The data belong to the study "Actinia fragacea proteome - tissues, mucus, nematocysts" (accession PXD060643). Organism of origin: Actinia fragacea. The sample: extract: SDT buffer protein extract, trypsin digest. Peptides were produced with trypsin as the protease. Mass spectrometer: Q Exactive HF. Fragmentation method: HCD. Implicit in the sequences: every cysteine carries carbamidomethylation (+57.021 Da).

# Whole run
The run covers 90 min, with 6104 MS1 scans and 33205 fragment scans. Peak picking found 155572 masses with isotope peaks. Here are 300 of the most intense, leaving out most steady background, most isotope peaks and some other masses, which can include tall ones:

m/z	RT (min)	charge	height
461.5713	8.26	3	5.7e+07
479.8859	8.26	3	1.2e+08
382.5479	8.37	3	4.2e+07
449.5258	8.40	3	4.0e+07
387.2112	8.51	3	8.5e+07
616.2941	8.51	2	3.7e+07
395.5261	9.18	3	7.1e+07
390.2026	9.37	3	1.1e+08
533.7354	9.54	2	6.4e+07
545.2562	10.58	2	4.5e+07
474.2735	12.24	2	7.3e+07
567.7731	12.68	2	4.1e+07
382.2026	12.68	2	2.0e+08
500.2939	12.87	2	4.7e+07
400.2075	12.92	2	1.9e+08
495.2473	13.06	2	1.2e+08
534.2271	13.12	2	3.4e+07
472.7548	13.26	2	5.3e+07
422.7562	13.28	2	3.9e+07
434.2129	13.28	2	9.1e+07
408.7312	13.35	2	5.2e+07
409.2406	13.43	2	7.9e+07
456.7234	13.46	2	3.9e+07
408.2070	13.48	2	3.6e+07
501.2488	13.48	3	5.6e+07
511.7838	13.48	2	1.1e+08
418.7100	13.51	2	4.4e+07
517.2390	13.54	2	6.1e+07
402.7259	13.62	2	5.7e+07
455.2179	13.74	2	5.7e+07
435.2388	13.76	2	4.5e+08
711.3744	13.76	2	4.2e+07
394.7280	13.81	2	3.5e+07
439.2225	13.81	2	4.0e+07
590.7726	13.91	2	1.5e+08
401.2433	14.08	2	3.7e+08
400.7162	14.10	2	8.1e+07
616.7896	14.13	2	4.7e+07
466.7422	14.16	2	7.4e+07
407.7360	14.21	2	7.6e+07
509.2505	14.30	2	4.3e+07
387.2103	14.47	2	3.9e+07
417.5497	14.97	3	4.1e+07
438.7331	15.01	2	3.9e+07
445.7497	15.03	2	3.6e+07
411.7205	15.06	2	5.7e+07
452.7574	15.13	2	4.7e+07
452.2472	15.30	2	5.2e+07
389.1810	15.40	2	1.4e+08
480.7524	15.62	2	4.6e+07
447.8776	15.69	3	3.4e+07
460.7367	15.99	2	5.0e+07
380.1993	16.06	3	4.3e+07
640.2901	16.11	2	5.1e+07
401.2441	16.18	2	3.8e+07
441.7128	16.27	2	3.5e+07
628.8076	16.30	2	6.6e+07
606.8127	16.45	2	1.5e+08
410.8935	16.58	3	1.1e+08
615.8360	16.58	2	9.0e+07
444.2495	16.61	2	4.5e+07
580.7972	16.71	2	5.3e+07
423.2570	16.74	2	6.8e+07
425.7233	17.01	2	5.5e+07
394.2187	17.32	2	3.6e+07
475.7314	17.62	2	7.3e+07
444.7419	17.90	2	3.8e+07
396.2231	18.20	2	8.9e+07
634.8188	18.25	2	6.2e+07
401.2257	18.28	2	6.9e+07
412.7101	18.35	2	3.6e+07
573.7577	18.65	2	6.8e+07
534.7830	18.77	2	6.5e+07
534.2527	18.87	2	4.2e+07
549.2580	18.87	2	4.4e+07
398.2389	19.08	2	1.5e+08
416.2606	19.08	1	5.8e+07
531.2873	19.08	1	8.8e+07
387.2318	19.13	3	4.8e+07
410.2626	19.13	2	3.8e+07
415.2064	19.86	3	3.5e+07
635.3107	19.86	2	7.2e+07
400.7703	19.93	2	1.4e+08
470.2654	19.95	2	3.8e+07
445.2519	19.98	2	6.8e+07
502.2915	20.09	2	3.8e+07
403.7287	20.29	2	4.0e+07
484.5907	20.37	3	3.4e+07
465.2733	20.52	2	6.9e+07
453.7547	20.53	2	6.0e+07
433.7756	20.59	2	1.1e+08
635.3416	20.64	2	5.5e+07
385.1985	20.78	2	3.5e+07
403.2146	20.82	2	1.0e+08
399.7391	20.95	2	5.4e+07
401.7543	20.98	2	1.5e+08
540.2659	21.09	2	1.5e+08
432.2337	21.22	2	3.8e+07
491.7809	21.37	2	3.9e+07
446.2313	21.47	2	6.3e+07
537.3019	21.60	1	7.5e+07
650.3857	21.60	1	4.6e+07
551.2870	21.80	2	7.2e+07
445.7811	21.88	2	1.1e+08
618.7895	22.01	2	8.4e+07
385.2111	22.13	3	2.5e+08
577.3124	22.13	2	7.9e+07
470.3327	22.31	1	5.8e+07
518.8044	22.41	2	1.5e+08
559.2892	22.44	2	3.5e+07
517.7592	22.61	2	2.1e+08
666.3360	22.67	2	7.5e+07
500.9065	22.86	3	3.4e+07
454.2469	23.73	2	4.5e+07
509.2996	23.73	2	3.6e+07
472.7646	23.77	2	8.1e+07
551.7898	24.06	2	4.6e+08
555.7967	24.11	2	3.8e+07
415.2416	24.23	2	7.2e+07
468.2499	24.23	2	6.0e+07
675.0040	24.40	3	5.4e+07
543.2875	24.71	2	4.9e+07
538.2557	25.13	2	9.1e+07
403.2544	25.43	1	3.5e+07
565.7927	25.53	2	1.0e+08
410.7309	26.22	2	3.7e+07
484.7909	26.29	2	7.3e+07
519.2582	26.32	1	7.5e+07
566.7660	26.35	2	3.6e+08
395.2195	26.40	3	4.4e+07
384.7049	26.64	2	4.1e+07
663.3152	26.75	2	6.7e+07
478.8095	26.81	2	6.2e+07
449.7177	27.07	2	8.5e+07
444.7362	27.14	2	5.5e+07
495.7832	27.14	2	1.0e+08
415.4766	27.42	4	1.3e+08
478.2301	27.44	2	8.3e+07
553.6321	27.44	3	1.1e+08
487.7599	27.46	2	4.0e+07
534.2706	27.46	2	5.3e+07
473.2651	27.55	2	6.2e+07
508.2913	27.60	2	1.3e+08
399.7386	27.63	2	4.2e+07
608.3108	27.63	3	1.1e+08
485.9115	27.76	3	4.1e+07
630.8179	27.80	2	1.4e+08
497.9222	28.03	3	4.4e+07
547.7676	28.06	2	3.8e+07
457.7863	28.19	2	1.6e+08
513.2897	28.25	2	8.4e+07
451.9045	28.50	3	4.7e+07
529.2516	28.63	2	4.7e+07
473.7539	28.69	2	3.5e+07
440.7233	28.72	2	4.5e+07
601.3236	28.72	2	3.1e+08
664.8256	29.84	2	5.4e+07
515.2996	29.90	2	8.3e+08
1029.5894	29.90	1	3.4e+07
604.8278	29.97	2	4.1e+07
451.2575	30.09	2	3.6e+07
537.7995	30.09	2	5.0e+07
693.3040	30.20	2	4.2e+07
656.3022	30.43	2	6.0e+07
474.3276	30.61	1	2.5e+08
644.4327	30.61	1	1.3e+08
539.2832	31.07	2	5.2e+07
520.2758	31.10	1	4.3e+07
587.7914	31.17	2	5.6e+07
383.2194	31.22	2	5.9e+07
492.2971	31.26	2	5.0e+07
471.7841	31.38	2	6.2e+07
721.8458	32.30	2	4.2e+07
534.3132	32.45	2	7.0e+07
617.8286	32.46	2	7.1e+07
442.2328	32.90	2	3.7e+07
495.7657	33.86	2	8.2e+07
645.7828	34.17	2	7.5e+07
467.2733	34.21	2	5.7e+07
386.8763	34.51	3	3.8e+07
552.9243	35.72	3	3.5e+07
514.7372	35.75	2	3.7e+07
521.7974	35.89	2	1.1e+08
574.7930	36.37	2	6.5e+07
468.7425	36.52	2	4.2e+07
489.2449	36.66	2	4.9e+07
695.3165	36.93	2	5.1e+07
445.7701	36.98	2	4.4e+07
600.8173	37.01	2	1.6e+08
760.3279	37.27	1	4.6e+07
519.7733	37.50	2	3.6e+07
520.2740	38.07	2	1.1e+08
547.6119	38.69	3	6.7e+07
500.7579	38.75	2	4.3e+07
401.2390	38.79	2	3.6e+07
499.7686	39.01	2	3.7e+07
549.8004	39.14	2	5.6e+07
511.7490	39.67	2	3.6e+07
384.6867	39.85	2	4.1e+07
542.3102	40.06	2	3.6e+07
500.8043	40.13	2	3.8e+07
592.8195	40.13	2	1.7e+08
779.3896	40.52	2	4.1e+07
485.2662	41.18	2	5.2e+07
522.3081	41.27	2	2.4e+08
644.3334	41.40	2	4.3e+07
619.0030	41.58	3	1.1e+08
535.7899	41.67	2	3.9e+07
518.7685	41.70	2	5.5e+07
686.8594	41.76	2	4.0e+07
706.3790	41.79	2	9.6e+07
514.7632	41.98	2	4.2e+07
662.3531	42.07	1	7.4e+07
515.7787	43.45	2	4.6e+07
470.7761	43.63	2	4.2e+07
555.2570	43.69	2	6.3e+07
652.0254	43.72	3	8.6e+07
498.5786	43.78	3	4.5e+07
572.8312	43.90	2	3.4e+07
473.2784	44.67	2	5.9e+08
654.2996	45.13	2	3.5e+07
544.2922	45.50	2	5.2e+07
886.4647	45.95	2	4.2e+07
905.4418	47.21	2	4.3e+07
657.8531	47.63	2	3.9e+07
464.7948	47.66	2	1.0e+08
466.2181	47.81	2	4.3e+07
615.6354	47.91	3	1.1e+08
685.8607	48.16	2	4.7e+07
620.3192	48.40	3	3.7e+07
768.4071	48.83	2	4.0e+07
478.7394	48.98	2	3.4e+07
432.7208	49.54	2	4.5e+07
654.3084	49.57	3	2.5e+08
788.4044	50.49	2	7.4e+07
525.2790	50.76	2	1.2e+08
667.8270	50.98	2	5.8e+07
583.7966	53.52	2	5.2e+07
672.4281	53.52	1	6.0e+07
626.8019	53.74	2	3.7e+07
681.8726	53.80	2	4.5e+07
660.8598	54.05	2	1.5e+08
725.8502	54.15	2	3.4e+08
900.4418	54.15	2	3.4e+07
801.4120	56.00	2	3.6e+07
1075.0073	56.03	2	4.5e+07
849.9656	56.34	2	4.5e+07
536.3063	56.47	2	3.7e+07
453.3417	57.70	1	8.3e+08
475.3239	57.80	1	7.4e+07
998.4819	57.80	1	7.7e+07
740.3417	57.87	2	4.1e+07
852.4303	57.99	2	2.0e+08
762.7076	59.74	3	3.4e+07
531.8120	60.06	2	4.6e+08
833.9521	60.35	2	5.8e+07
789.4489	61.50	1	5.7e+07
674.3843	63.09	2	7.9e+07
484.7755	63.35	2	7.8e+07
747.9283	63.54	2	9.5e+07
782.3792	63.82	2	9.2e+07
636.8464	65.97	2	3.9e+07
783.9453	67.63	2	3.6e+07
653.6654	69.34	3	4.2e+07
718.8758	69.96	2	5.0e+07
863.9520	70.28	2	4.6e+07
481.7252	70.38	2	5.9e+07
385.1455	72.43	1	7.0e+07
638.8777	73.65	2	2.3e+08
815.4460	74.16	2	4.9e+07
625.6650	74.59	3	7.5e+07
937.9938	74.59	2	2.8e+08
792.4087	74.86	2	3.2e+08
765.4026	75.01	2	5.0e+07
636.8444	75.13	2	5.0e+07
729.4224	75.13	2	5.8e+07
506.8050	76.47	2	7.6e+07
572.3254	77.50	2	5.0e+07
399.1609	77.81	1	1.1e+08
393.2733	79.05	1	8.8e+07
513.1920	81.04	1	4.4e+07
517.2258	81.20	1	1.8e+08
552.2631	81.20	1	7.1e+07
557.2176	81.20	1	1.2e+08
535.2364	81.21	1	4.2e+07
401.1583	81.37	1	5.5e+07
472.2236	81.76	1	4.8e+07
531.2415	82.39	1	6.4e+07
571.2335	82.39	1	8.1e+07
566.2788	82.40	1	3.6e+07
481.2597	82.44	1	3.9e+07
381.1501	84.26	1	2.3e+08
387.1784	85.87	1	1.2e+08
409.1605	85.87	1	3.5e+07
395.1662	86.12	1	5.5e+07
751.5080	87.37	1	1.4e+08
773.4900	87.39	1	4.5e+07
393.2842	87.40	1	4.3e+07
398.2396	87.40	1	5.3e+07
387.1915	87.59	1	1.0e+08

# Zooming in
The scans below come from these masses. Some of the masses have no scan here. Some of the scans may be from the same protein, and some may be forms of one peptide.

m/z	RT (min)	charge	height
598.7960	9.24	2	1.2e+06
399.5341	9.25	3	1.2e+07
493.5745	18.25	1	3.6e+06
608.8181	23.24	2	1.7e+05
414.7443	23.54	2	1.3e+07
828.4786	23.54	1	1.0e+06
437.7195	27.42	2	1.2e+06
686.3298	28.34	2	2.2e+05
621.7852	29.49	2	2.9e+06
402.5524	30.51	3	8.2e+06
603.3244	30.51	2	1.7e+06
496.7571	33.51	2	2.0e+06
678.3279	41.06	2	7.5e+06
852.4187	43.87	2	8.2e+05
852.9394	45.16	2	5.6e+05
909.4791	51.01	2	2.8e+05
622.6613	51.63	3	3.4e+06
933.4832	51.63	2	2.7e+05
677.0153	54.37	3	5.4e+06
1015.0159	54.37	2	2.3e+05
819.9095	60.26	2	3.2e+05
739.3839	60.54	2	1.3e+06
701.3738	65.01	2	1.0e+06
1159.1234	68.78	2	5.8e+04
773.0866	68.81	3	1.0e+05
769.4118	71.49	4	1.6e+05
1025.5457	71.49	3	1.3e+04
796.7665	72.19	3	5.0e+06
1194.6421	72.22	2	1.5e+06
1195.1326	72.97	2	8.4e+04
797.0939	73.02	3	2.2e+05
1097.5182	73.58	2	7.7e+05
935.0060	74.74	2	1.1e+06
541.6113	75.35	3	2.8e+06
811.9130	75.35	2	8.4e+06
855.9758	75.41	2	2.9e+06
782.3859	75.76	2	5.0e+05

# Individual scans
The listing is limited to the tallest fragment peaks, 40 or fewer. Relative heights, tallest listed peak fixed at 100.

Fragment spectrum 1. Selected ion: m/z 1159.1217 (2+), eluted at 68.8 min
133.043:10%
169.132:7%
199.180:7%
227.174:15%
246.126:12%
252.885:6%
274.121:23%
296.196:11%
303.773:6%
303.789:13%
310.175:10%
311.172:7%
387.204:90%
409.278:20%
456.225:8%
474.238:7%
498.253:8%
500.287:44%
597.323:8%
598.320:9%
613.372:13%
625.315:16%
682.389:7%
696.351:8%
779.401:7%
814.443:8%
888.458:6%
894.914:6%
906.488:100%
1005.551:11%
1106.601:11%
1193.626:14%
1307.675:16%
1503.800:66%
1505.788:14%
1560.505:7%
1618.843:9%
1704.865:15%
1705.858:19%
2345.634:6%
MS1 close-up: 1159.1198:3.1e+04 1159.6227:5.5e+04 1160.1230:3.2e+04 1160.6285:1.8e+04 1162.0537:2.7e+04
Peptide call: IICIISNPVNSTVPIASEVYK, 99%
Source protein: Malate dehydrogenase (LOC116287870, A0A6P8H4G2, Actinia tenebrosa)
Peak labels:
  906.488 y8
  387.204 b3
  1503.800 y14
  500.287 b4
  274.121 IC internal
  1705.858 y16 isotope
  1307.675 y12
  625.315 y5
  227.174 b2
  1704.865 y16
  1193.626 y11
  613.372 b5
  246.126 IC-CO internal
  1005.551 y9
  1106.601 y10
  133.043 imm(C(cam))
  310.175 y2
  598.320 PVNSTV internal
  696.351 y6
  814.443 b7
  498.253 PIASE internal
  597.323 y11 2+
  311.172 NPV internal
  474.238 CIIS internal
  682.389 b6-H2O
  199.180 a2

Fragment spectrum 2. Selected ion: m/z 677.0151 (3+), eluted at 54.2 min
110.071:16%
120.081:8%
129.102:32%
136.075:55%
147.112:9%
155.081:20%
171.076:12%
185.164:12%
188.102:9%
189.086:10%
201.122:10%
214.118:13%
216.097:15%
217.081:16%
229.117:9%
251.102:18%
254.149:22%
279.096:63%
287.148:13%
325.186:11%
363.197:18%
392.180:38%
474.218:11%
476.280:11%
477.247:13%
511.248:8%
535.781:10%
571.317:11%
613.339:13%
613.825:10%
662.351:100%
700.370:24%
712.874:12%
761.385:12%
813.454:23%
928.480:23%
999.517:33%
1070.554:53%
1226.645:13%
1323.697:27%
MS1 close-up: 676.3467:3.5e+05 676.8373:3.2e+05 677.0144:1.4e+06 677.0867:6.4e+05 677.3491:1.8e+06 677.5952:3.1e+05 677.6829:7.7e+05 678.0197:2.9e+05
Peptide call: YDIVNTPGVAADLSHISTR, 99%
Source protein: Malate dehydrogenase (LOC116287870, A0A6P8H4G2, Actinia tenebrosa)
Peak labels:
  662.351 y13 2+
  279.096 b2
  136.075 imm(Y)
  1070.554 y10
  392.180 b3
  999.517 y9
  1323.697 y13
  700.370 y6
  813.454 y7
  928.480 y8
  254.149 PGV internal
  155.081 PG internal
  251.102 a2
  363.197 y3
  110.071 imm(H)
  216.097 NT internal
  1226.645 y12
  613.339 y5
  214.118 VN internal
  712.874 y14 2+
  171.076 ST-H2O internal
  761.385 y15-NH3 2+
  476.280 y4
  325.186 PGVA internal
  613.825 y12 2+
  535.781 y10 2+
  189.086 ST internal
  201.122 LS internal
  229.117 DI internal
  188.102 NT-CO internal
  511.248 PGVAAD internal

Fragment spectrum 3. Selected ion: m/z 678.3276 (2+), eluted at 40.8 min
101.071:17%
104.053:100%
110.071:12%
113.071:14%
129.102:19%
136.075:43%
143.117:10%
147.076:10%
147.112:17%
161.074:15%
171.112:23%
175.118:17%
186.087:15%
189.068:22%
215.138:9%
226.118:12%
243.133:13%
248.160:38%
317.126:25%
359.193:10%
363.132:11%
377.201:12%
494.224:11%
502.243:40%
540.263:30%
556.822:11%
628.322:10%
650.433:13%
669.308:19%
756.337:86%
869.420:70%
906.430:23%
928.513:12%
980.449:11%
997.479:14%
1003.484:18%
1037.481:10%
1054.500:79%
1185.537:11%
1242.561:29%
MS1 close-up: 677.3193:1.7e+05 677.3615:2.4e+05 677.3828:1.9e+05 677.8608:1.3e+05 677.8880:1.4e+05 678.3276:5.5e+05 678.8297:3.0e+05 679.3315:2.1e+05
Peptide call: LGMGQLSEYETK, 99%
Source protein: Malate dehydrogenase (LOC116287870, A0A6P8H4G2, Actinia tenebrosa)
Peak labels:
  104.053 imm(M)
  756.337 y6
  1054.500 y9
  869.420 y7
  136.075 imm(Y)
  248.160 y2
  540.263 y4
  1242.561 y11
  317.126 MGQ internal
  171.112 b2
  189.068 GM internal
  129.102 y1-H2O
  669.308 y5
  101.071 imm(Q)
  147.112 y1
  161.074 GM-CO internal
  186.087 GQ internal
  997.479 y8
  377.201 y3
  980.449 y8-NH3
  1185.537 y10
  143.117 a2
  359.193 y3-H2O
  1037.481 y9-NH3

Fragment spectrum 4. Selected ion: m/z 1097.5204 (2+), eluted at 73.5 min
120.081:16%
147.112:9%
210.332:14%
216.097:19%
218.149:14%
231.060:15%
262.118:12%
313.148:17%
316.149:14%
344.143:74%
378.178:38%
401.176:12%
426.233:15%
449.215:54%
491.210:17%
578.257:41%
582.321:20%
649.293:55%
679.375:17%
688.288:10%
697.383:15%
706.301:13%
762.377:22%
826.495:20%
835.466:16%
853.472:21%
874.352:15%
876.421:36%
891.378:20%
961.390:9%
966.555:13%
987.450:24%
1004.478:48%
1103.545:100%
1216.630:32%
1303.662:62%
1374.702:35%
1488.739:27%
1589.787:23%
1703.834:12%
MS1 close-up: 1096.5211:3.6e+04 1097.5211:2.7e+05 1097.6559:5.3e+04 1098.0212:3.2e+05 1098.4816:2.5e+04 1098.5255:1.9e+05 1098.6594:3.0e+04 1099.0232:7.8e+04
Peptide call: DDLFNTNASIVQNLAEACAK, 99%
Source protein: Malate dehydrogenase (LOC116287870, A0A6P8H4G2, Actinia tenebrosa)
Peak labels:
  1103.545 y10
  344.143 b3
  1303.662 y12
  649.293 y6
  449.215 y4
  1004.478 y9
  578.257 y5
  378.178 y3
  876.421 y8
  1374.702 y13
  1216.630 y11
  1488.739 y14
  987.450 y9-NH3
  1589.787 y15
  762.377 y7
  891.378 b8
  216.097 NT internal
  491.210 b4
  120.081 imm(F)
  874.352 b8-NH3
  231.060 b2
  316.149 a3
  218.149 y2
  706.301 b6
  1703.834 y16
  262.118 FN internal
  401.176 NTNA internal
  688.288 b6-H2O
  961.390 b9-NH3
  147.112 y1

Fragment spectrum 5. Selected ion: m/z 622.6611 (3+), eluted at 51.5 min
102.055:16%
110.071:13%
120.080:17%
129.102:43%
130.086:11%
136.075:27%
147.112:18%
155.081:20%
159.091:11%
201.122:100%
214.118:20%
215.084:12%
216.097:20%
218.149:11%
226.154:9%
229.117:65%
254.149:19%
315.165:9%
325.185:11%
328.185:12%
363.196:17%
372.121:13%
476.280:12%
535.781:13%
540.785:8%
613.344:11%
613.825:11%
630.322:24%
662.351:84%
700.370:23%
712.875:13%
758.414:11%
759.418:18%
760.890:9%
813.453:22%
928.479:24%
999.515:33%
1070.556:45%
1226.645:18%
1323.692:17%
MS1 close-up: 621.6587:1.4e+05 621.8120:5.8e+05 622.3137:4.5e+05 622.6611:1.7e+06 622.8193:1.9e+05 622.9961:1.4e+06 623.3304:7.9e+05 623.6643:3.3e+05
Relative to scan 2, this peptide measures about 163.06 Da lighter. Recurring here: scan 2's y9, y10, y10 2+, y12, y12 2+, y13, y13 2+ and y14 2+. Shifted by that mass: scan 2's b3 to 229.117 (b2 here).
Peptide call: DIVNTPGVAADLSHISTR, 99%
Source protein: Malate dehydrogenase (LOC116287870, A0A6P8H4G2, Actinia tenebrosa)
Peak labels:
  201.122 a2
  662.351 y13 2+
  229.117 b2
  1070.556 y10
  999.515 y9
  928.479 y8
  700.370 y6
  813.453 y7
  155.081 PG internal
  216.097 NT internal
  214.118 VN internal
  254.149 PGV internal
  1226.645 y12
  363.196 y3
  1323.692 y13
  110.071 imm(H)
  535.781 y10 2+
  712.875 y14 2+
  476.280 y4
  328.185 b3
  613.344 y5
  613.825 y12 2+
  325.185 PGVA internal
  760.890 y15-H2O 2+
  315.165 VNT internal

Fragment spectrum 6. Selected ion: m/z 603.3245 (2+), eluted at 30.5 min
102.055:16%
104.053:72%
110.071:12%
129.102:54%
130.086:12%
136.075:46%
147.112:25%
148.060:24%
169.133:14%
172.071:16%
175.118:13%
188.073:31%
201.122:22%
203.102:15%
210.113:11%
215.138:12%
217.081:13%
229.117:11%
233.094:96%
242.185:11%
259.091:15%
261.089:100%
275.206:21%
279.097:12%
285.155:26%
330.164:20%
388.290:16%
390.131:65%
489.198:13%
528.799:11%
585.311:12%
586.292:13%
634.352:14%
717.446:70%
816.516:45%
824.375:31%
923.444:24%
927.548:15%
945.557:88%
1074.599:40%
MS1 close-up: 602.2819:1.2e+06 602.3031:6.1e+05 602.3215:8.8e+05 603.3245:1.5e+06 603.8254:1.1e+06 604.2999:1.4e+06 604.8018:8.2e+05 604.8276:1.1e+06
Peptide call: MEEVLSELKK, 99%
Source protein: Malate dehydrogenase (LOC116287870, A0A6P8H4G2, Actinia tenebrosa)
Peak labels:
  261.089 b2
  233.094 a2
  945.557 y8
  104.053 imm(M)
  717.446 y6
  390.131 b3
  129.102 y1-H2O
  816.516 y7
  1074.599 y9
  147.112 y1
  201.122 LS internal
  275.206 y2
  330.164 LSE internal
  102.055 imm(E)
  388.290 y3
  259.091 EE internal
  927.548 y8-H2O
  217.081 SE internal
  489.198 b4
  130.086 y1-NH3
  242.185 LK internal
  528.799 y9-H2O 2+
  229.117 EV internal

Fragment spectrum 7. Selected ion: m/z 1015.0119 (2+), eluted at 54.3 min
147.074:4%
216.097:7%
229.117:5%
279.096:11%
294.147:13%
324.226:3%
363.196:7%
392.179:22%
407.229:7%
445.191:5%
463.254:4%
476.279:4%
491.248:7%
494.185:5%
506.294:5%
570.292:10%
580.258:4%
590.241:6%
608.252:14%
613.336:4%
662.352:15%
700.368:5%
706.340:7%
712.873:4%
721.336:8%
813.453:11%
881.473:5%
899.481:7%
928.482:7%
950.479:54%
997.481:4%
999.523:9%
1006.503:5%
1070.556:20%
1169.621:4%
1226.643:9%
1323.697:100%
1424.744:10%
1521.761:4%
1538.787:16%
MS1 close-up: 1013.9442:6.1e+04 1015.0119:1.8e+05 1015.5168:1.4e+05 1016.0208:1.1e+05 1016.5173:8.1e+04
The same neutral mass as scan 2, at another charge and at about the same time. Shared peaks include that scan's y7, y8, y9, y10, y12, y13, y13 2+ and y14 2+.
Peptide call: YDIVNTPGVAADLSHISTR, 90%
Source protein: Malate dehydrogenase (LOC116287870, A0A6P8H4G2, Actinia tenebrosa)
Peak labels:
  1323.697 y13
  392.179 b3
  1070.556 y10
  1538.787 y15
  662.352 y13 2+
  279.096 b2
  813.453 y7
  1424.744 y14
  999.523 y9
  1226.643 y12
  928.482 y8
  363.196 y3
  216.097 NT internal
  491.248 b4
  706.340 b6
  700.368 y6
  1006.503 precursor-NH3 2+
  229.117 DI internal
  1521.761 y15-NH3
  712.873 y14 2+
  613.336 y5
  1169.621 y11
  476.279 y4
  463.254 a4

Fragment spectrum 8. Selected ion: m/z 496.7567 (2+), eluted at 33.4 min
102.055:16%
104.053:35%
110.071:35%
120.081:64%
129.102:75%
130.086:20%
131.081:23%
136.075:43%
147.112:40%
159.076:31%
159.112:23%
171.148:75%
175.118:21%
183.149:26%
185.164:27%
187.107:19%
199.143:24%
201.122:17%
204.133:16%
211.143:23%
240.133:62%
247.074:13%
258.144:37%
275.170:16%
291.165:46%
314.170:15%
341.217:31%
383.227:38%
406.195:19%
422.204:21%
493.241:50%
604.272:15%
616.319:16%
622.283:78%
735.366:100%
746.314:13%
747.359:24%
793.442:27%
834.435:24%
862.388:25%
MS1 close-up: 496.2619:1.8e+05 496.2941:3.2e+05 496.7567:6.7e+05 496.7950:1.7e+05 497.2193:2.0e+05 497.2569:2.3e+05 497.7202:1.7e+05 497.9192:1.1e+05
Peptide call: ASVLEAMSGK, 99%
Source protein: Malate dehydrogenase (LOC116287870, A0A6P8H4G2, Actinia tenebrosa)
Peak labels:
  735.366 y7
  622.283 y6
  129.102 y1-H2O
  240.133 b3-H2O
  493.241 y5
  291.165 y3
  147.112 y1
  258.144 b3
  104.053 imm(M)
  159.076 b2
  834.435 y8
  131.081 a2
  422.204 y4
  130.086 y1-NH3
  187.107 y2-NH3
  204.133 y2
  102.055 imm(E)
  314.170 LEA internal
  604.272 y6-H2O

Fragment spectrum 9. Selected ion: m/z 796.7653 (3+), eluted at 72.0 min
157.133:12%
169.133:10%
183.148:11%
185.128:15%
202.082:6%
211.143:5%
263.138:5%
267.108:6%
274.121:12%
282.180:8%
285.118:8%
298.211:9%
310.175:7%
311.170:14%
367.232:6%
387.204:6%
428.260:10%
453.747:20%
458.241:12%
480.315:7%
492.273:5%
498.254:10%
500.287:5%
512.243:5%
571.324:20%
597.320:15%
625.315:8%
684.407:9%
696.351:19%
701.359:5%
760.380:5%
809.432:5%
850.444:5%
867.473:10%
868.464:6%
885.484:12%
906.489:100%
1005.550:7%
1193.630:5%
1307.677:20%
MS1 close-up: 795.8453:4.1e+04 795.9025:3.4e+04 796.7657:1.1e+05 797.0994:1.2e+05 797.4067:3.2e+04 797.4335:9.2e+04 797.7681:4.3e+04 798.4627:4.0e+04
Compared with scan 1, this peptide measures about 71.05 Da heavier. Shared peaks include that scan's y2, y5, y6, y8, y9, y11, y11 2+ and y12. Moved by the same mass: scan 1's b2 to 298.211 (b3 here), b3 to 458.241 (b4 here), b4 to 571.324 (b5 here), b5 to 684.407 (b6 here), b7 to 885.484 (b8 here).
Peptide call: AIICIISNPVNSTVPIASEVYK, 99%
Source protein: Malate dehydrogenase (LOC116287870, A0A6P8H4G2, Actinia tenebrosa)
Peak labels:
  906.489 y8
  1307.677 y12
  571.324 b5
  453.747 y8 2+
  696.351 y6
  597.320 y11 2+
  185.128 b2
  311.170 NPV internal
  274.121 IC internal
  458.241 b4
  157.133 a2
  885.484 b8
  183.148 PI-CO internal
  867.473 b8-H2O
  498.254 PIASE internal
  684.407 b6
  298.211 b3
  625.315 y5
  282.180 PIA internal
  310.175 y2
  1005.550 y9
  387.204 IIC internal
  202.082 SN internal
  1193.630 y11
  263.138 VY internal
  500.287 IICI internal
  211.143 PI internal
  809.432 y7

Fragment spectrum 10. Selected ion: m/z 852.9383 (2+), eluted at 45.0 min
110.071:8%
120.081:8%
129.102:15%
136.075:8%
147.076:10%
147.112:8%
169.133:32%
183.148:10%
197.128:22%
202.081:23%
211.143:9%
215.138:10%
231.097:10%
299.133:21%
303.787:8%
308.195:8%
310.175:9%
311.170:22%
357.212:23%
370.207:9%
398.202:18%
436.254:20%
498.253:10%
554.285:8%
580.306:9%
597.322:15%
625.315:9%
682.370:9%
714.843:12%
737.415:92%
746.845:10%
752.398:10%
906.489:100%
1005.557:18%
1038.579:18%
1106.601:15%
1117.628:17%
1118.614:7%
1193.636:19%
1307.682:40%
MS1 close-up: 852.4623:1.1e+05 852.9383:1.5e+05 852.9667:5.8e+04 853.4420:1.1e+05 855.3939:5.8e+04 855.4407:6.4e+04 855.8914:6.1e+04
Against scan 1, the neutral mass is about 612.37 Da lighter. The peaks in common include that scan's y2, y5, y8, y9, y10, y11, y11 2+ and y12. Moved by the same mass: scan 1's b7 to 202.081 (b2 here).
Peptide call: SNPVNSTVPIASEVYK, 99%
Source protein: Malate dehydrogenase (LOC116287870, A0A6P8H4G2, Actinia tenebrosa)
Peak labels:
  906.489 y8
  1307.682 y12
  169.133 PV-CO internal
  202.081 b2
  197.128 PV internal
  311.170 NPV internal
  299.133 b3
  1193.636 y11
  398.202 b4
  1005.557 y9
  129.102 y1-H2O
  1106.601 y10
  597.322 y11 2+
  183.148 PI-CO internal
  752.398 y14 2+
  498.253 PIASE internal
  370.207 a4
  211.143 PI internal
  310.175 y2
  625.315 y5
  147.112 y1
  136.075 imm(Y)

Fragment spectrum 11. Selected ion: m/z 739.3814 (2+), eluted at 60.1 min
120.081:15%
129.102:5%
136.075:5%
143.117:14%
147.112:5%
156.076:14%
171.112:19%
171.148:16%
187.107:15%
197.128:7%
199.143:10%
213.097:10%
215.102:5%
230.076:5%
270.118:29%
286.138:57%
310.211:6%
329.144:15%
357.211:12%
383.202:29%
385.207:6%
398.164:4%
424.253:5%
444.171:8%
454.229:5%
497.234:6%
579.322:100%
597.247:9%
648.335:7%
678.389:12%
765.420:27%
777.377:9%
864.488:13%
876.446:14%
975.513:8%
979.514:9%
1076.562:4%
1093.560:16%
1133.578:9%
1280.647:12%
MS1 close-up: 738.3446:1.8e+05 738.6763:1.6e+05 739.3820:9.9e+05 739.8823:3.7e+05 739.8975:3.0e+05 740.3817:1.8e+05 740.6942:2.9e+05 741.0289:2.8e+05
Peptide call: GLDVNDVSVPVIGGH, 99%
Source protein: Malate dehydrogenase (LOC116287870, A0A6P8H4G2, Actinia tenebrosa)
Peak labels:
  579.322 y6
  286.138 b3
  270.118 y3
  383.202 y4
  765.420 y8
  171.112 b2
  1093.560 y11
  187.107 VS internal
  329.144 DVN internal
  156.076 y1
  143.117 a2
  864.488 y9
  357.211 a4
  678.389 y7
  213.097 y2
  979.514 y10
  597.247 b6-NH3
  444.171 DVND internal
  197.128 VP internal
  385.207 b4
  310.211 PVI internal
  230.076 ND internal
  215.102 DV internal
  424.253 PVIGG internal

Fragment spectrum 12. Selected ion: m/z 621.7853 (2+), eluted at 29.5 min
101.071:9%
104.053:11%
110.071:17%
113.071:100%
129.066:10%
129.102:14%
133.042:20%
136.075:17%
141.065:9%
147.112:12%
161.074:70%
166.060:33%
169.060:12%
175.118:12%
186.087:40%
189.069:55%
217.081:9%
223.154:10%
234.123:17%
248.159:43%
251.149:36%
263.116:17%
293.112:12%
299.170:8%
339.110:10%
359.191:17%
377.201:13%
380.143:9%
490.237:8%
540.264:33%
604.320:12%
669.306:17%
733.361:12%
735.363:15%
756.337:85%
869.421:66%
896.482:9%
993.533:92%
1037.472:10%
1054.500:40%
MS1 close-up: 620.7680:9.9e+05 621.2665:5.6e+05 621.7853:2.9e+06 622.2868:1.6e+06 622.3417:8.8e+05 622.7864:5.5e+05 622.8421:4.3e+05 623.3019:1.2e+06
Relative to scan 3, the neutral mass is about 113.08 Da lighter. Recurring here: that scan's y1, y2, y3, y4, y5, y6, y7 and y9.
Peptide call: GMGQLSEYETK, 99%
Source protein: Malate dehydrogenase (LOC116287870, A0A6P8H4G2, Actinia tenebrosa)
Peak labels:
  756.337 y6
  161.074 a2
  869.421 y7
  189.069 b2
  248.159 y2
  1054.500 y9
  186.087 GQ internal
  540.264 y4
  669.306 y5
  136.075 imm(Y)
  359.191 y3-H2O
  129.102 y1-H2O
  377.201 y3
  147.112 y1
  293.112 EY internal
  104.053 imm(M)
  1037.472 y9-NH3
  217.081 SE internal
  101.071 imm(Q)
  380.143 SEY internal
  299.170 GQL internal
  490.237 y8-H2O 2+

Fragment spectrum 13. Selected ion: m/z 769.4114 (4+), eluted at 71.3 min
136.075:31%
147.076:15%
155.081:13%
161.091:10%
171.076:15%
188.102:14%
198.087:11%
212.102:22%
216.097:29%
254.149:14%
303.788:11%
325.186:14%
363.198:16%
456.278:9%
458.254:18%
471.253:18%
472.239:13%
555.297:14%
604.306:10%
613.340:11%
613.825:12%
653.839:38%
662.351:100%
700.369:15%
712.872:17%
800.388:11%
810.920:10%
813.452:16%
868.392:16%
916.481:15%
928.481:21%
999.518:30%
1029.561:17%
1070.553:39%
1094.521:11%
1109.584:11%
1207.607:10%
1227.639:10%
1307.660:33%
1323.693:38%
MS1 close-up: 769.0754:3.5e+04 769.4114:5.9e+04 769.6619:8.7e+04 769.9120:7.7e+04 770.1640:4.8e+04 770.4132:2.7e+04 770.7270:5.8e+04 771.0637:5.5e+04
Against scan 2, this peptide measures about 1045.59 Da heavier. Recurring here: that scan's y7, y8, y9, y10, y12 2+, y13, y13 2+ and y14 2+.
Peptide call: QSPLVSHLALYDIVNTPGVAADLSHISTR, 90%
Source protein: Malate dehydrogenase (LOC116287870, A0A6P8H4G2, Actinia tenebrosa)
Peak labels:
  662.351 y13 2+
  1070.553 y10
  653.839 b12-H2O 2+
  1323.693 y13
  1307.660 b12-NH3
  136.075 imm(Y)
  999.518 y9
  216.097 b2
  928.481 y8
  458.254 b9-H2O 2+
  712.872 y14 2+
  1029.561 b10-NH3
  813.452 y7
  363.198 y3
  700.369 y6
  916.481 b9-NH3
  325.186 PGVA internal
  254.149 PGV internal
  188.102 a2
  155.081 PG internal
  613.825 y12 2+
  613.340 y5
  198.087 b2-H2O
  810.920 y16-NH3 2+

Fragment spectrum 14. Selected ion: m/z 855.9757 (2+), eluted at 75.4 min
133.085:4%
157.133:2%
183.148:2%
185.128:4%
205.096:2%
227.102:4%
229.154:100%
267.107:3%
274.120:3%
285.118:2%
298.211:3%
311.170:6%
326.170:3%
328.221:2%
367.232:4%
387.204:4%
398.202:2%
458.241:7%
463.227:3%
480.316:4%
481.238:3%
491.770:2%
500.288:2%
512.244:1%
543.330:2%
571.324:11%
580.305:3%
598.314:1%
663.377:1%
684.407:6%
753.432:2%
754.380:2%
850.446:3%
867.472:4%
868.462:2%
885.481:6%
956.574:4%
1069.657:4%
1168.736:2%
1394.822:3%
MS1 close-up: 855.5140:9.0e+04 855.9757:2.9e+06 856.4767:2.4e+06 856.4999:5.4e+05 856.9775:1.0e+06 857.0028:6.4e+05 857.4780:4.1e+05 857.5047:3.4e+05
Compared with scan 9, the neutral mass is about 677.34 Da lighter. The peaks in common include scan 9's b2, b3, b4, b5, b6 and b8. Shifted by that mass: scan 9's y8 to 229.154 (y2 here), y9 to 328.221 (y3 here).
Peptide call: AIICIISNPVNSTVPI, 99%
Source protein: Malate dehydrogenase (LOC116287870, A0A6P8H4G2, Actinia tenebrosa)
Peak labels:
  229.154 y2
  571.324 b5
  458.241 b4
  684.407 b6
  885.481 b8
  311.170 NPV internal
  387.204 IIC internal
  185.128 b2
  867.472 b8-H2O
  274.120 IC internal
  298.211 b3
  868.462 b8-NH3
  398.202 SNPV internal
  543.330 a5
  157.133 a2
  328.221 y3
  753.432 b7-H2O
  500.288 IICI internal
  598.314 PVNSTV internal

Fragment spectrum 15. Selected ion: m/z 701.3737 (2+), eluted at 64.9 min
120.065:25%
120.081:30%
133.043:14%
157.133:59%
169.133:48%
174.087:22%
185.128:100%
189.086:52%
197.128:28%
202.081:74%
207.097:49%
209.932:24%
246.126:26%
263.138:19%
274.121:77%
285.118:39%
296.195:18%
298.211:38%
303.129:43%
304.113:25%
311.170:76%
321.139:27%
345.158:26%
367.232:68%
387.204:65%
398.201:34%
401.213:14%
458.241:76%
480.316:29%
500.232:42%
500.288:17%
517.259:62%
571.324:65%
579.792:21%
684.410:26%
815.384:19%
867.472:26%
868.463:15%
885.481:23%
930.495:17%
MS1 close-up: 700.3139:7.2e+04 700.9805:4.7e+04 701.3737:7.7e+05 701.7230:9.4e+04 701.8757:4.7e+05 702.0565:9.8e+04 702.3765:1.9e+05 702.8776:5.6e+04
Against scan 14, the neutral mass is about 309.20 Da lighter. Shared peaks include scan 14's b2, b3, b4, b5, b6 and b8.
Peptide call: AIICIISNPVNST, 99%
Source protein: Malate dehydrogenase (LOC116287870, A0A6P8H4G2, Actinia tenebrosa)
Peak labels:
  185.128 b2
  274.121 IC internal
  311.170 NPV internal
  458.241 b4
  202.081 SN internal
  571.324 b5
  387.204 IIC internal
  517.259 y5
  157.133 a2
  189.086 y2-H2O
  207.097 y2
  169.133 PV-CO internal
  303.129 y3-H2O
  500.232 y5-NH3
  298.211 b3
  398.201 SNPV internal
  197.128 PV internal
  321.139 y3
  867.472 b8-H2O
  684.410 b6
  246.126 IC-CO internal
  120.065 y1
  304.113 y3-NH3
  885.481 b8
  174.087 SN-CO internal
  500.288 IICI internal
  868.463 b8-NH3
  133.043 imm(C(cam))

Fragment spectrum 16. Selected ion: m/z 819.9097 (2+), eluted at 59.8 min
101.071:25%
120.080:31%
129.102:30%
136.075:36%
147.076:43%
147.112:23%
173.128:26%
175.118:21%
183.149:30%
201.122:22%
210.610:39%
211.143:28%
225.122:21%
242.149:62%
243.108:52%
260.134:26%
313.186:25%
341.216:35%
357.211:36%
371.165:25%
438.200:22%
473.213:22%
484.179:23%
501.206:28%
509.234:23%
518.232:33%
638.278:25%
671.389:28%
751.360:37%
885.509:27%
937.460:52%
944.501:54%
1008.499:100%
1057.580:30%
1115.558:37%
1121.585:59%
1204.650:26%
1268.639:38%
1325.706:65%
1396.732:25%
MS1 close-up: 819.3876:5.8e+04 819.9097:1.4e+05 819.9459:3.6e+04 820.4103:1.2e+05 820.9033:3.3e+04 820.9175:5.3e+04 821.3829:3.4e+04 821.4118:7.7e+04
Peptide call: AGNQFIASVLEAM(ox)SGK, 99%
Source protein: Malate dehydrogenase (LOC116287870, A0A6P8H4G2, Actinia tenebrosa)
Peak labels:
  1008.499 y10
  1121.585 y11
  944.501 y10-CH4SO
  937.460 y9
  243.108 b3
  1268.639 y12
  751.360 y7
  518.232 b5
  120.080 imm(F)
  1057.580 y11-CH4SO
  129.102 y1-H2O
  501.206 b5-NH3
  1204.650 y12-CH4SO
  371.165 b4
  101.071 a2
  638.278 y6
  147.112 y1
  509.234 y5
  438.200 y4

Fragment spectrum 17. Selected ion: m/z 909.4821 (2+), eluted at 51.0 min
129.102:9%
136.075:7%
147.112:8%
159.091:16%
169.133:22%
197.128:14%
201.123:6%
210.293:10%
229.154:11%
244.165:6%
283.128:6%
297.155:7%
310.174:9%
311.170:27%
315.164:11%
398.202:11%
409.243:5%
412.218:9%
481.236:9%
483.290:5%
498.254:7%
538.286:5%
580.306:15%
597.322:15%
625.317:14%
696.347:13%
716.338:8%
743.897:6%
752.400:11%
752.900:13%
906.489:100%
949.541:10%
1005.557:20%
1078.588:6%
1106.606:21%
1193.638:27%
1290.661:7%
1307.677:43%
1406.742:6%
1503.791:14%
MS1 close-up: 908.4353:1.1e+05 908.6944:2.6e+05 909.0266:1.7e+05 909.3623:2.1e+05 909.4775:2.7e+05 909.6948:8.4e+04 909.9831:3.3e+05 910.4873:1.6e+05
Relative to scan 10, this peptide measures about 113.09 Da heavier. Shared peaks include scan 10's y2, y5, y8, y9, y10, y11 2+, y12 and y14 2+. Moved by the same mass: that scan's b2 to 315.164 (b3 here), b3 to 412.218 (b4 here).
Peptide call: ISNPVNSTVPIASEVYK, 99%
Source protein: Malate dehydrogenase (LOC116287870, A0A6P8H4G2, Actinia tenebrosa)
Peak labels:
  906.489 y8
  1307.677 y12
  311.170 NPV internal
  1193.638 b12
  169.133 PV-CO internal
  1106.606 y10
  1005.557 y9
  597.322 y11 2+
  625.317 y5
  197.128 PV internal
  1503.791 y14
  696.347 y6
  752.900 y14 2+ isotope
  398.202 SNPV internal
  315.164 b3
  752.400 y14 2+
  412.218 b4
  310.174 y2
  129.102 y1-H2O
  147.112 y1
  297.155 b3-H2O
  1290.661 y12-NH3
  498.254 PIASE internal
  136.075 imm(Y)
  201.123 b2
  1406.742 y13
  743.897 y14-NH3 2+
  538.286 y4
  409.243 y3

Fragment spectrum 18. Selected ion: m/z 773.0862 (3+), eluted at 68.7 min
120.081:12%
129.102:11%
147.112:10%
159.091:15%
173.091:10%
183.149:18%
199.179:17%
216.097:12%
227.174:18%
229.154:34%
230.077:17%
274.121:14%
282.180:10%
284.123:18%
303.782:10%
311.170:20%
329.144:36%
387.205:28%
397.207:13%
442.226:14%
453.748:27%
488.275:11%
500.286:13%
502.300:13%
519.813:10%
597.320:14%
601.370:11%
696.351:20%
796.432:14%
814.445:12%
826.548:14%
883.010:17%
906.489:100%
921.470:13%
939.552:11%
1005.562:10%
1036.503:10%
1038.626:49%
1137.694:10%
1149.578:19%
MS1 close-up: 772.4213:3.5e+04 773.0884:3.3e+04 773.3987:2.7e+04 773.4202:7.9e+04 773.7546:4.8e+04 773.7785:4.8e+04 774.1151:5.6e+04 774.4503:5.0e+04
Same neutral mass as scan 1, in a different charge state and at about the same time. Shared peaks include scan 1's b2, b3, b4, b7, y6, y8, y9 and y11 2+.
Peptide call: IICIISNPVNSTVPIASEVYK, 90%
Source protein: Malate dehydrogenase (LOC116287870, A0A6P8H4G2, Actinia tenebrosa)
Peak labels:
  906.489 y8
  387.205 b3
  453.748 y8 2+
  311.170 NPV internal
  696.351 y6
  227.174 b2
  199.179 a2
  597.320 y11 2+
  796.432 b7-H2O
  500.286 b4
  814.445 b7
  129.102 y1-H2O
  147.112 y1
  1005.562 y9
  282.180 PIA internal

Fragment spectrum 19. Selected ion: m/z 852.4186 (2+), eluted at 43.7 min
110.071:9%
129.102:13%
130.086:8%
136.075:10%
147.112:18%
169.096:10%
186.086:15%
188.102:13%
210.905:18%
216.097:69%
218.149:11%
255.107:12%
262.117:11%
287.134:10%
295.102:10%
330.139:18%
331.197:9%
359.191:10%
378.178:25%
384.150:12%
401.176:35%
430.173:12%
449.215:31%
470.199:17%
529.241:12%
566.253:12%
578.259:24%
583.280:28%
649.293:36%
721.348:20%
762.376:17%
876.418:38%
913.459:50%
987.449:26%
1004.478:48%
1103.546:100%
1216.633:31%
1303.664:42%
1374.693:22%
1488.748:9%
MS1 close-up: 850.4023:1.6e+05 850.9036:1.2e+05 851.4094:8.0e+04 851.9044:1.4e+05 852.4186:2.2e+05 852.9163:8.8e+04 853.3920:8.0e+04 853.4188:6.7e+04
Compared with scan 4, the neutral mass is about 490.20 Da lighter. Recurring here: scan 4's y7, y8, y9, y10, y11, y12, y13 and y14. Shifted by that mass: that scan's b6 to 216.097 (b2 here), b8 to 401.176 (b4 here).
Peptide call: NTNASIVQNLAEACAK, 99%
Source protein: Malate dehydrogenase (LOC116287870, A0A6P8H4G2, Actinia tenebrosa)
Peak labels:
  1103.546 y10
  216.097 b2
  1004.478 y9
  1303.664 y12
  876.418 y8
  649.293 y6
  401.176 b4
  449.215 y4
  1216.633 y11
  583.280 b6-H2O
  987.449 y9-NH3
  378.178 y3
  578.259 y5
  1374.693 y13
  330.139 b3
  147.112 y1
  470.199 b5-H2O
  762.376 y7
  186.086 NA internal
  129.102 y1-H2O
  188.102 a2
  384.150 b4-NH3
  218.149 y2
  287.134 TNA internal
  1488.748 y14
  130.086 y1-NH3

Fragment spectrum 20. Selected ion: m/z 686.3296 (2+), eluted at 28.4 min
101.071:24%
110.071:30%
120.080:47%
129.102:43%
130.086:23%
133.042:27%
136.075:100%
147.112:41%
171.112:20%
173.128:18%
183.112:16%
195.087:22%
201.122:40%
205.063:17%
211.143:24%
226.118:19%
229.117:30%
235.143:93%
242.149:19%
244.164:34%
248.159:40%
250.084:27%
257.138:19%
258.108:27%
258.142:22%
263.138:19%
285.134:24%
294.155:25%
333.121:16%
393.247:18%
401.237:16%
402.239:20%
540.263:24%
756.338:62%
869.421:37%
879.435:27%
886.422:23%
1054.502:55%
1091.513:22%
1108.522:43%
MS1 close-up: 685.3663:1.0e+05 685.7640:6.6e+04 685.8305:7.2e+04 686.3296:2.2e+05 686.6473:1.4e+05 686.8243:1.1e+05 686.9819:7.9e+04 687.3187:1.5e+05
Compared with scan 3, this peptide measures about 16.00 Da heavier. The peaks in common include that scan's b2, y1, y2, y4, y6, y7 and y9.
Peptide call: LGM(ox)GQLSEYETK, 90%
Source protein: Malate dehydrogenase (LOC116287870, A0A6P8H4G2, Actinia tenebrosa)
Peak labels:
  136.075 imm(Y)
  756.338 y6
  1054.502 y9
  129.102 y1-H2O
  147.112 y1
  248.159 y2
  869.421 y7
  540.263 y4
  101.071 imm(Q)
  130.086 y1-NH3
  171.112 b2
  333.121 M(ox)GQ internal

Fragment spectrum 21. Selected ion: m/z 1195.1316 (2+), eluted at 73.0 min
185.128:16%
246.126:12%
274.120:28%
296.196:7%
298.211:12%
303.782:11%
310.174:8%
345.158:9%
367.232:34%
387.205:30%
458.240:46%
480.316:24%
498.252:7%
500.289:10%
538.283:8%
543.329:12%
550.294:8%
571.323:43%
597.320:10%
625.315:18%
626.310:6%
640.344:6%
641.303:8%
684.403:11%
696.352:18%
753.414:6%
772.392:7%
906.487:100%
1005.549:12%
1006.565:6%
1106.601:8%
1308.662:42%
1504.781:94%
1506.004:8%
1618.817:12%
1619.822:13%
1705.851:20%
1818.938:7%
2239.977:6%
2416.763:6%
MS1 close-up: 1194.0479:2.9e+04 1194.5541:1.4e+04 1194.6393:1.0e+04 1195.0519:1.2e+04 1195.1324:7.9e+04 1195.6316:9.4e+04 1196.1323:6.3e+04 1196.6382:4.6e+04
Against scan 9, the neutral mass is about 0.97 Da heavier. The peaks in common include scan 9's b5, b6, y2, y5, y6, y8, y9 and y11 2+. Moved by the same mass: that scan's y12 to 1308.662.
Peptide call: AIICIISNPVN(deam)STVPIASEVYK, 95%
Source protein: Malate dehydrogenase (LOC116287870, A0A6P8H4G2, Actinia tenebrosa)
Peak labels:
  906.487 y8
  1504.781 y14
  458.240 b4
  571.323 b5
  1308.662 y12
  387.205 IIC internal
  274.120 IC internal
  1705.851 y16
  625.315 y5
  696.352 y6
  185.128 b2
  1619.822 y15 isotope
  246.126 IC-CO internal
  298.211 b3
  543.329 a5
  1005.549 y9
  1618.817 y15
  684.403 b6
  500.289 IICI internal
  597.320 y11 2+
  310.174 y2
  1106.601 y10
  538.283 y4
  1818.938 y17
  498.252 PIASE internal

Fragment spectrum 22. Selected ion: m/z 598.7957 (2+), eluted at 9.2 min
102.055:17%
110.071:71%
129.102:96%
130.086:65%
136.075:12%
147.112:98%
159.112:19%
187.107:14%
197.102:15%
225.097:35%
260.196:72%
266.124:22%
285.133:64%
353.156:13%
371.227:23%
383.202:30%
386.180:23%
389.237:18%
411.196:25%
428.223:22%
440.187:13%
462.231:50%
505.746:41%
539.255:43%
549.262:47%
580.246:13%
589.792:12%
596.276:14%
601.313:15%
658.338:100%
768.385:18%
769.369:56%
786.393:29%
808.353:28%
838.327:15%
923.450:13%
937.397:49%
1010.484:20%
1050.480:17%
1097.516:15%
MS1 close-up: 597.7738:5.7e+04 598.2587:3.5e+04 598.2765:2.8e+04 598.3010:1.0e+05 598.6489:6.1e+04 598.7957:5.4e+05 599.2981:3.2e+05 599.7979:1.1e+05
Peptide call: VSSHQGPDELK, 99%
Source protein: Malate dehydrogenase (LOC116287870, A0A6P8H4G2, Actinia tenebrosa)
Peak labels:
  658.338 y6
  147.112 y1
  129.102 y1-H2O
  260.196 y2
  110.071 imm(H)
  130.086 y1-NH3
  769.369 y7-NH3
  462.231 y8 2+
  937.397 b9
  549.262 y10 2+
  539.255 b5
  505.746 y9 2+
  225.097 SH internal
  383.202 a4
  786.393 y7
  808.353 b8
  411.196 b4
  371.227 y3-H2O
  266.124 HQ internal
  1010.484 y9
  159.112 a2
  768.385 y7-H2O
  389.237 y3
  1050.480 b10
  102.055 imm(E)
  197.102 SH-CO internal
  601.313 y5
  1097.516 y10
  596.276 b6
  187.107 b2
  353.156 SHQ internal
  923.450 y8
  440.187 SSHQ internal
  589.792 precursor-H2O 2+

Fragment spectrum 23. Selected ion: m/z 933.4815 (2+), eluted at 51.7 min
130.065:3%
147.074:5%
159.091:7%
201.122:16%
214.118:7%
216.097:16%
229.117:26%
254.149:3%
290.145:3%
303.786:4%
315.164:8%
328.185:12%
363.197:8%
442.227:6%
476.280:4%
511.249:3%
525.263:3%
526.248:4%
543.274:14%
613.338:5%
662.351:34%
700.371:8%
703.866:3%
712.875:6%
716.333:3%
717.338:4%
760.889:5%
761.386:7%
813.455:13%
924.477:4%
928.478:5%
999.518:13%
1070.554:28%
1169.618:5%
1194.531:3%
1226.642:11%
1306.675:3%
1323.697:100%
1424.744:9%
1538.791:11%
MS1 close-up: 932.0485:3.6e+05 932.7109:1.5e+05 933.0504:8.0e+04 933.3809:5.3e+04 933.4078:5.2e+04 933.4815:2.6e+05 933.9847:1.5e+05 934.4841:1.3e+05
Same neutral mass as scan 5, in a different charge state and at about the same time. Recurring here: that scan's y7, y8, y9, y10, y12, y13, y13 2+ and y14 2+.
Peptide call: DIVNTPGVAADLSHISTR, 90%
Source protein: Malate dehydrogenase (LOC116287870, A0A6P8H4G2, Actinia tenebrosa)
Peak labels:
  1323.697 y13
  662.351 y13 2+
  1070.554 y10
  229.117 b2
  216.097 NT internal
  201.122 a2
  543.274 b5
  813.455 y7
  999.518 y9
  328.185 b3
  1538.791 y15
  1226.642 y12
  1424.744 y14
  315.164 VNT internal
  363.197 y3
  700.371 y6
  214.118 VN internal
  761.386 y15-NH3 2+
  442.227 b4
  712.875 y14 2+
  613.338 y5
  760.889 y15-H2O 2+
  928.478 y8
  1169.618 y11
  476.280 y4
  924.477 precursor-H2O 2+
  526.248 b5-NH3
  254.149 PGV internal
  511.249 PGVAAD internal
  1306.675 y13-NH3
  703.866 y14-H2O 2+
  525.263 b5-H2O

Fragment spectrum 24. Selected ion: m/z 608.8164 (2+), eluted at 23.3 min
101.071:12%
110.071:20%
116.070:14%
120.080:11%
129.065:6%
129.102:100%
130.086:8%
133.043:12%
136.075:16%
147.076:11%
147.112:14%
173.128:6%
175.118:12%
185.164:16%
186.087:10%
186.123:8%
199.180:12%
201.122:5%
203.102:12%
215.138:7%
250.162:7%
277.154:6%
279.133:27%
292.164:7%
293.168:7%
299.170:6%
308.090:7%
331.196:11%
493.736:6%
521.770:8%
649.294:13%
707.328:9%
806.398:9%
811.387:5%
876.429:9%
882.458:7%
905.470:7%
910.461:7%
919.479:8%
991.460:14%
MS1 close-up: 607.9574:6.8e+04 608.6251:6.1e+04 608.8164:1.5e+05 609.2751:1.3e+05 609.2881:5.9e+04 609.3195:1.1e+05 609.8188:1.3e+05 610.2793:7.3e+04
Against scan 19, the neutral mass is about 487.20 Da lighter. Shared peaks include scan 19's y1, y6 and y8.
Peptide call: IVQNLAEACAK, 70%
Source protein: Malate dehydrogenase (LOC116287870, A0A6P8H4G2, Actinia tenebrosa), if the peptide is right
Peak labels:
  129.102 y1-H2O
  185.164 a2
  147.112 y1
  649.294 y6
  101.071 imm(Q)
  133.043 imm(C(cam))
  876.429 y8
  130.086 y1-NH3
  493.736 y9-H2O 2+
  201.122 y2-NH3

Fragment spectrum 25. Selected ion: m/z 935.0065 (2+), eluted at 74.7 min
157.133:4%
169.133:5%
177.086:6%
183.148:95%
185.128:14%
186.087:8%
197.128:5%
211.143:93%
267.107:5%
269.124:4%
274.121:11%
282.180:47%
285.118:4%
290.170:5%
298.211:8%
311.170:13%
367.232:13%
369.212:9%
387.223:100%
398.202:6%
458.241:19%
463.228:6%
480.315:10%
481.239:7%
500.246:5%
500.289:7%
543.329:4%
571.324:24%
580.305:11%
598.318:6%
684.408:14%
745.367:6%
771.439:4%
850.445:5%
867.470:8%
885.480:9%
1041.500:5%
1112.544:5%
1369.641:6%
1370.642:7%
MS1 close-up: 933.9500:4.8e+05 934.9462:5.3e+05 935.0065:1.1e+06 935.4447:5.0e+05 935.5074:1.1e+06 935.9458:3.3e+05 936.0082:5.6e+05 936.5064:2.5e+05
Relative to scan 14, the neutral mass is about 158.06 Da heavier. Recurring here: that scan's b2, b3, b4, b5, b6 and b8. Shifted by that mass: that scan's y2 to 387.223 (y4 here).
Peptide call: AIICIISNPVNSTVPIAS, 99%
Source protein: Malate dehydrogenase (LOC116287870, A0A6P8H4G2, Actinia tenebrosa)
Peak labels:
  387.223 y4
  282.180 PIA internal
  571.324 b5
  458.241 b4
  684.408 b6
  185.128 b2
  311.170 NPV internal
  885.480 b8
  369.212 y4-H2O
  298.211 b3
  867.470 b8-H2O
  500.289 IICI internal
  177.086 y2
  598.318 PVNSTV internal
  398.202 SNPV internal
  290.170 y3
  543.329 a5
  157.133 a2
  771.439 b7

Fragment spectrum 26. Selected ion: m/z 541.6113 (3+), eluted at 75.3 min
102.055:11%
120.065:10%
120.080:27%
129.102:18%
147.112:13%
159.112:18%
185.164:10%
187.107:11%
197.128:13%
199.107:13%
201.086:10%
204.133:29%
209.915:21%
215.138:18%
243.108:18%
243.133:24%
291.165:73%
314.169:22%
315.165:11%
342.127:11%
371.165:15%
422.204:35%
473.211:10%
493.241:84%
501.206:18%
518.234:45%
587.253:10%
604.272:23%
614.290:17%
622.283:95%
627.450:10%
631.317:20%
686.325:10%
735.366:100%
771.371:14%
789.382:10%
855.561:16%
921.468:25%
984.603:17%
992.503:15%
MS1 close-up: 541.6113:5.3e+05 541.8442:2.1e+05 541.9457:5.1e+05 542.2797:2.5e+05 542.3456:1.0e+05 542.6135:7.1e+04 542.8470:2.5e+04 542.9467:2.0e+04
Compared with scan 16, this peptide measures about 15.99 Da lighter. Shared peaks include scan 16's b3, b4, b5 and y1. Moved by the same mass: that scan's y4 to 422.204, y5 to 493.241, y6 to 622.283, y7 to 735.366, y9 to 921.468.
Peptide call: AGNQFIASVLEAMSGK, 99%
Source protein: Malate dehydrogenase (LOC116287870, A0A6P8H4G2, Actinia tenebrosa)
Peak labels:
  735.366 y7
  622.283 y6
  493.241 y5
  291.165 y3
  518.234 b5
  422.204 y4
  204.133 y2
  120.080 imm(F)
  921.468 y9
  243.133 LE internal
  604.272 y6-H2O
  314.169 LEA internal
  631.317 b6
  501.206 b5-NH3
  129.102 y1-H2O
  243.108 b3
  215.138 LE-CO internal
  614.290 b6-NH3
  371.165 b4
  992.503 y10
  771.371 b8-H2O
  147.112 y1
  102.055 imm(E)
  187.107 y2-NH3
  201.086 EA internal
  789.382 b8

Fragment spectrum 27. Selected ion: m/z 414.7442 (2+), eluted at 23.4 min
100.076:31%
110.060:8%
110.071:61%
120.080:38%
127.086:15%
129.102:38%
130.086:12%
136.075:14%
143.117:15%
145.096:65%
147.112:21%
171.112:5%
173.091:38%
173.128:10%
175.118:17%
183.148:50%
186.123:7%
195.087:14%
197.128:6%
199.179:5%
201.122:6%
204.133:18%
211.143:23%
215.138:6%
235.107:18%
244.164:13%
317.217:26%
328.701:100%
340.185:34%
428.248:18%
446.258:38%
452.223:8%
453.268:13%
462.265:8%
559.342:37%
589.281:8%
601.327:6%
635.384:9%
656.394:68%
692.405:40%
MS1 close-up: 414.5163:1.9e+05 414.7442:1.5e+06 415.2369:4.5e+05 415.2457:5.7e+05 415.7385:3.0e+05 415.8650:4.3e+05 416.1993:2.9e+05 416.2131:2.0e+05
Peptide call: ATPIELGK, 99%
Source protein: Malate dehydrogenase (LOC116287870, A0A6P8H4G2, Actinia tenebrosa)
Peak labels:
  328.701 y6 2+
  656.394 y6
  145.096 a2
  183.148 PI-CO internal
  129.102 y1-H2O
  173.091 b2
  446.258 y4
  559.342 y5
  340.185 PIE internal
  317.217 y3
  211.143 PI internal
  147.112 y1
  428.248 y4-H2O
  204.133 y2
  143.117 LG-CO internal
  453.268 PIEL internal
  130.086 y1-NH3
  186.123 y2-H2O
  171.112 LG internal

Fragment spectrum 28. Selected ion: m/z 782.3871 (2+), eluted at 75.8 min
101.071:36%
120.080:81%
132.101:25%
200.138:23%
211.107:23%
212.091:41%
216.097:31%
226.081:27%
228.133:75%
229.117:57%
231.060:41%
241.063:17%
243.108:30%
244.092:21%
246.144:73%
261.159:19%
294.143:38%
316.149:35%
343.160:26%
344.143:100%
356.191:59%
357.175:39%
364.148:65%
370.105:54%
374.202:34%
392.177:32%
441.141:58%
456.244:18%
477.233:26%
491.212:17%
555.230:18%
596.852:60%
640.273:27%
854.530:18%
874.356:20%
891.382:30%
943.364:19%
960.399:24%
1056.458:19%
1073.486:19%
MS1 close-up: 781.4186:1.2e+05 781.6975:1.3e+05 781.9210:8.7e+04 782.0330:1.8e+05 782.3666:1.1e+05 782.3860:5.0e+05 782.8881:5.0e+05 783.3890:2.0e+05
Compared with scan 4, this peptide measures about 630.27 Da lighter. Recurring here: scan 4's b2, b3, b4 and b8. Moved by the same mass: that scan's y9 to 374.202 (y3 here).
Peptide call: DDLFNTNASIVQNL, 99%
Source protein: Malate dehydrogenase (LOC116287870, A0A6P8H4G2, Actinia tenebrosa)
Peak labels:
  344.143 b3
  120.080 imm(F)
  228.133 y2-H2O
  246.144 y2
  356.191 y3-H2O
  229.117 y2-NH3
  231.060 b2
  357.175 y3-NH3
  101.071 imm(Q)
  316.149 a3
  374.202 y3
  216.097 NT internal
  891.382 b8
  243.108 QN internal
  132.101 y1
  960.399 b9-H2O
  874.356 b8-NH3
  1073.486 b10-H2O
  261.159 LF internal
  456.244 y4-NH3
  491.212 b4

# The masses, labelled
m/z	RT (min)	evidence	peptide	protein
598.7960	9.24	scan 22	VSSHQGPDELK	Malate dehydrogenase (A0A6P8H4G2)
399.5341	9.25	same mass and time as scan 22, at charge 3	VSSHQGPDELK	Malate dehydrogenase (A0A6P8H4G2)
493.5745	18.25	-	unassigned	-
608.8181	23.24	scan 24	IVQNLAEACAK (uncertain)	Malate dehydrogenase (A0A6P8H4G2), if the peptide is right
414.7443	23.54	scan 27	ATPIELGK	Malate dehydrogenase (A0A6P8H4G2)
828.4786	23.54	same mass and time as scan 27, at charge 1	ATPIELGK	Malate dehydrogenase (A0A6P8H4G2)
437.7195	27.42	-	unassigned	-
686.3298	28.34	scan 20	LGM(ox)GQLSEYETK	Malate dehydrogenase (A0A6P8H4G2)
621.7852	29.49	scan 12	GMGQLSEYETK	Malate dehydrogenase (A0A6P8H4G2)
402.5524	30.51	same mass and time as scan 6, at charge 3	MEEVLSELKK	Malate dehydrogenase (A0A6P8H4G2)
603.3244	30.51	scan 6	MEEVLSELKK	Malate dehydrogenase (A0A6P8H4G2)
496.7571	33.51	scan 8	ASVLEAMSGK	Malate dehydrogenase (A0A6P8H4G2)
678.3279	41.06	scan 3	LGMGQLSEYETK	Malate dehydrogenase (A0A6P8H4G2)
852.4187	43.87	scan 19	NTNASIVQNLAEACAK	Malate dehydrogenase (A0A6P8H4G2)
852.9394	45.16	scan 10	SNPVNSTVPIASEVYK	Malate dehydrogenase (A0A6P8H4G2)
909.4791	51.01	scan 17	ISNPVNSTVPIASEVYK	Malate dehydrogenase (A0A6P8H4G2)
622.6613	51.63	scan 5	DIVNTPGVAADLSHISTR	Malate dehydrogenase (A0A6P8H4G2)
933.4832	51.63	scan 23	DIVNTPGVAADLSHISTR	Malate dehydrogenase (A0A6P8H4G2)
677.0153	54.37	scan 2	YDIVNTPGVAADLSHISTR	Malate dehydrogenase (A0A6P8H4G2)
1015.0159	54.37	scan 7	YDIVNTPGVAADLSHISTR	Malate dehydrogenase (A0A6P8H4G2)
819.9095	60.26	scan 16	AGNQFIASVLEAM(ox)SGK	Malate dehydrogenase (A0A6P8H4G2)
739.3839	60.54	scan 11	GLDVNDVSVPVIGGH	Malate dehydrogenase (A0A6P8H4G2)
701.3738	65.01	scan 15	AIICIISNPVNST	Malate dehydrogenase (A0A6P8H4G2)
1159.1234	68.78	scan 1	IICIISNPVNSTVPIASEVYK	Malate dehydrogenase (A0A6P8H4G2)
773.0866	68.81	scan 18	IICIISNPVNSTVPIASEVYK	Malate dehydrogenase (A0A6P8H4G2)
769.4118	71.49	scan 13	QSPLVSHLALYDIVNTPGVAADLSHISTR	Malate dehydrogenase (A0A6P8H4G2)
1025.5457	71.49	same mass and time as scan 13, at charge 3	QSPLVSHLALYDIVNTPGVAADLSHISTR	Malate dehydrogenase (A0A6P8H4G2)
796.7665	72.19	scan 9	AIICIISNPVNSTVPIASEVYK	Malate dehydrogenase (A0A6P8H4G2)
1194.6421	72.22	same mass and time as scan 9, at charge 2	AIICIISNPVNSTVPIASEVYK	Malate dehydrogenase (A0A6P8H4G2)
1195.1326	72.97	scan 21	AIICIISNPVN(deam)STVPIASEVYK	Malate dehydrogenase (A0A6P8H4G2)
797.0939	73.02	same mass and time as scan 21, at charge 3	AIICIISNPVN(deam)STVPIASEVYK	Malate dehydrogenase (A0A6P8H4G2)
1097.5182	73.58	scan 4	DDLFNTNASIVQNLAEACAK	Malate dehydrogenase (A0A6P8H4G2)
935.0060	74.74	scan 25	AIICIISNPVNSTVPIAS	Malate dehydrogenase (A0A6P8H4G2)
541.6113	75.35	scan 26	AGNQFIASVLEAMSGK	Malate dehydrogenase (A0A6P8H4G2)
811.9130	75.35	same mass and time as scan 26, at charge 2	AGNQFIASVLEAMSGK	Malate dehydrogenase (A0A6P8H4G2)
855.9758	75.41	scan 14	AIICIISNPVNSTVPI	Malate dehydrogenase (A0A6P8H4G2)
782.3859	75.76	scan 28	DDLFNTNASIVQNL	Malate dehydrogenase (A0A6P8H4G2)

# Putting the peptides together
- Scans 1, 2, 3, 4, 5, 6, 7, 8, 9, 10, 11, 12, 13, 14, 15, 16, 17, 18, 19, 20, 21, 22, 23, 25, 26, 27 and 28: 21 peptides of Malate dehydrogenase (LOC116287870, A0A6P8H4G2, Actinia tenebrosa). These scans cover residues 51-79, 82-92, 116-135, 140-161, 191-205, 259-274, 294-301, 308-319 and 321-330 of its 341 residues. Scan 24 may belong here too.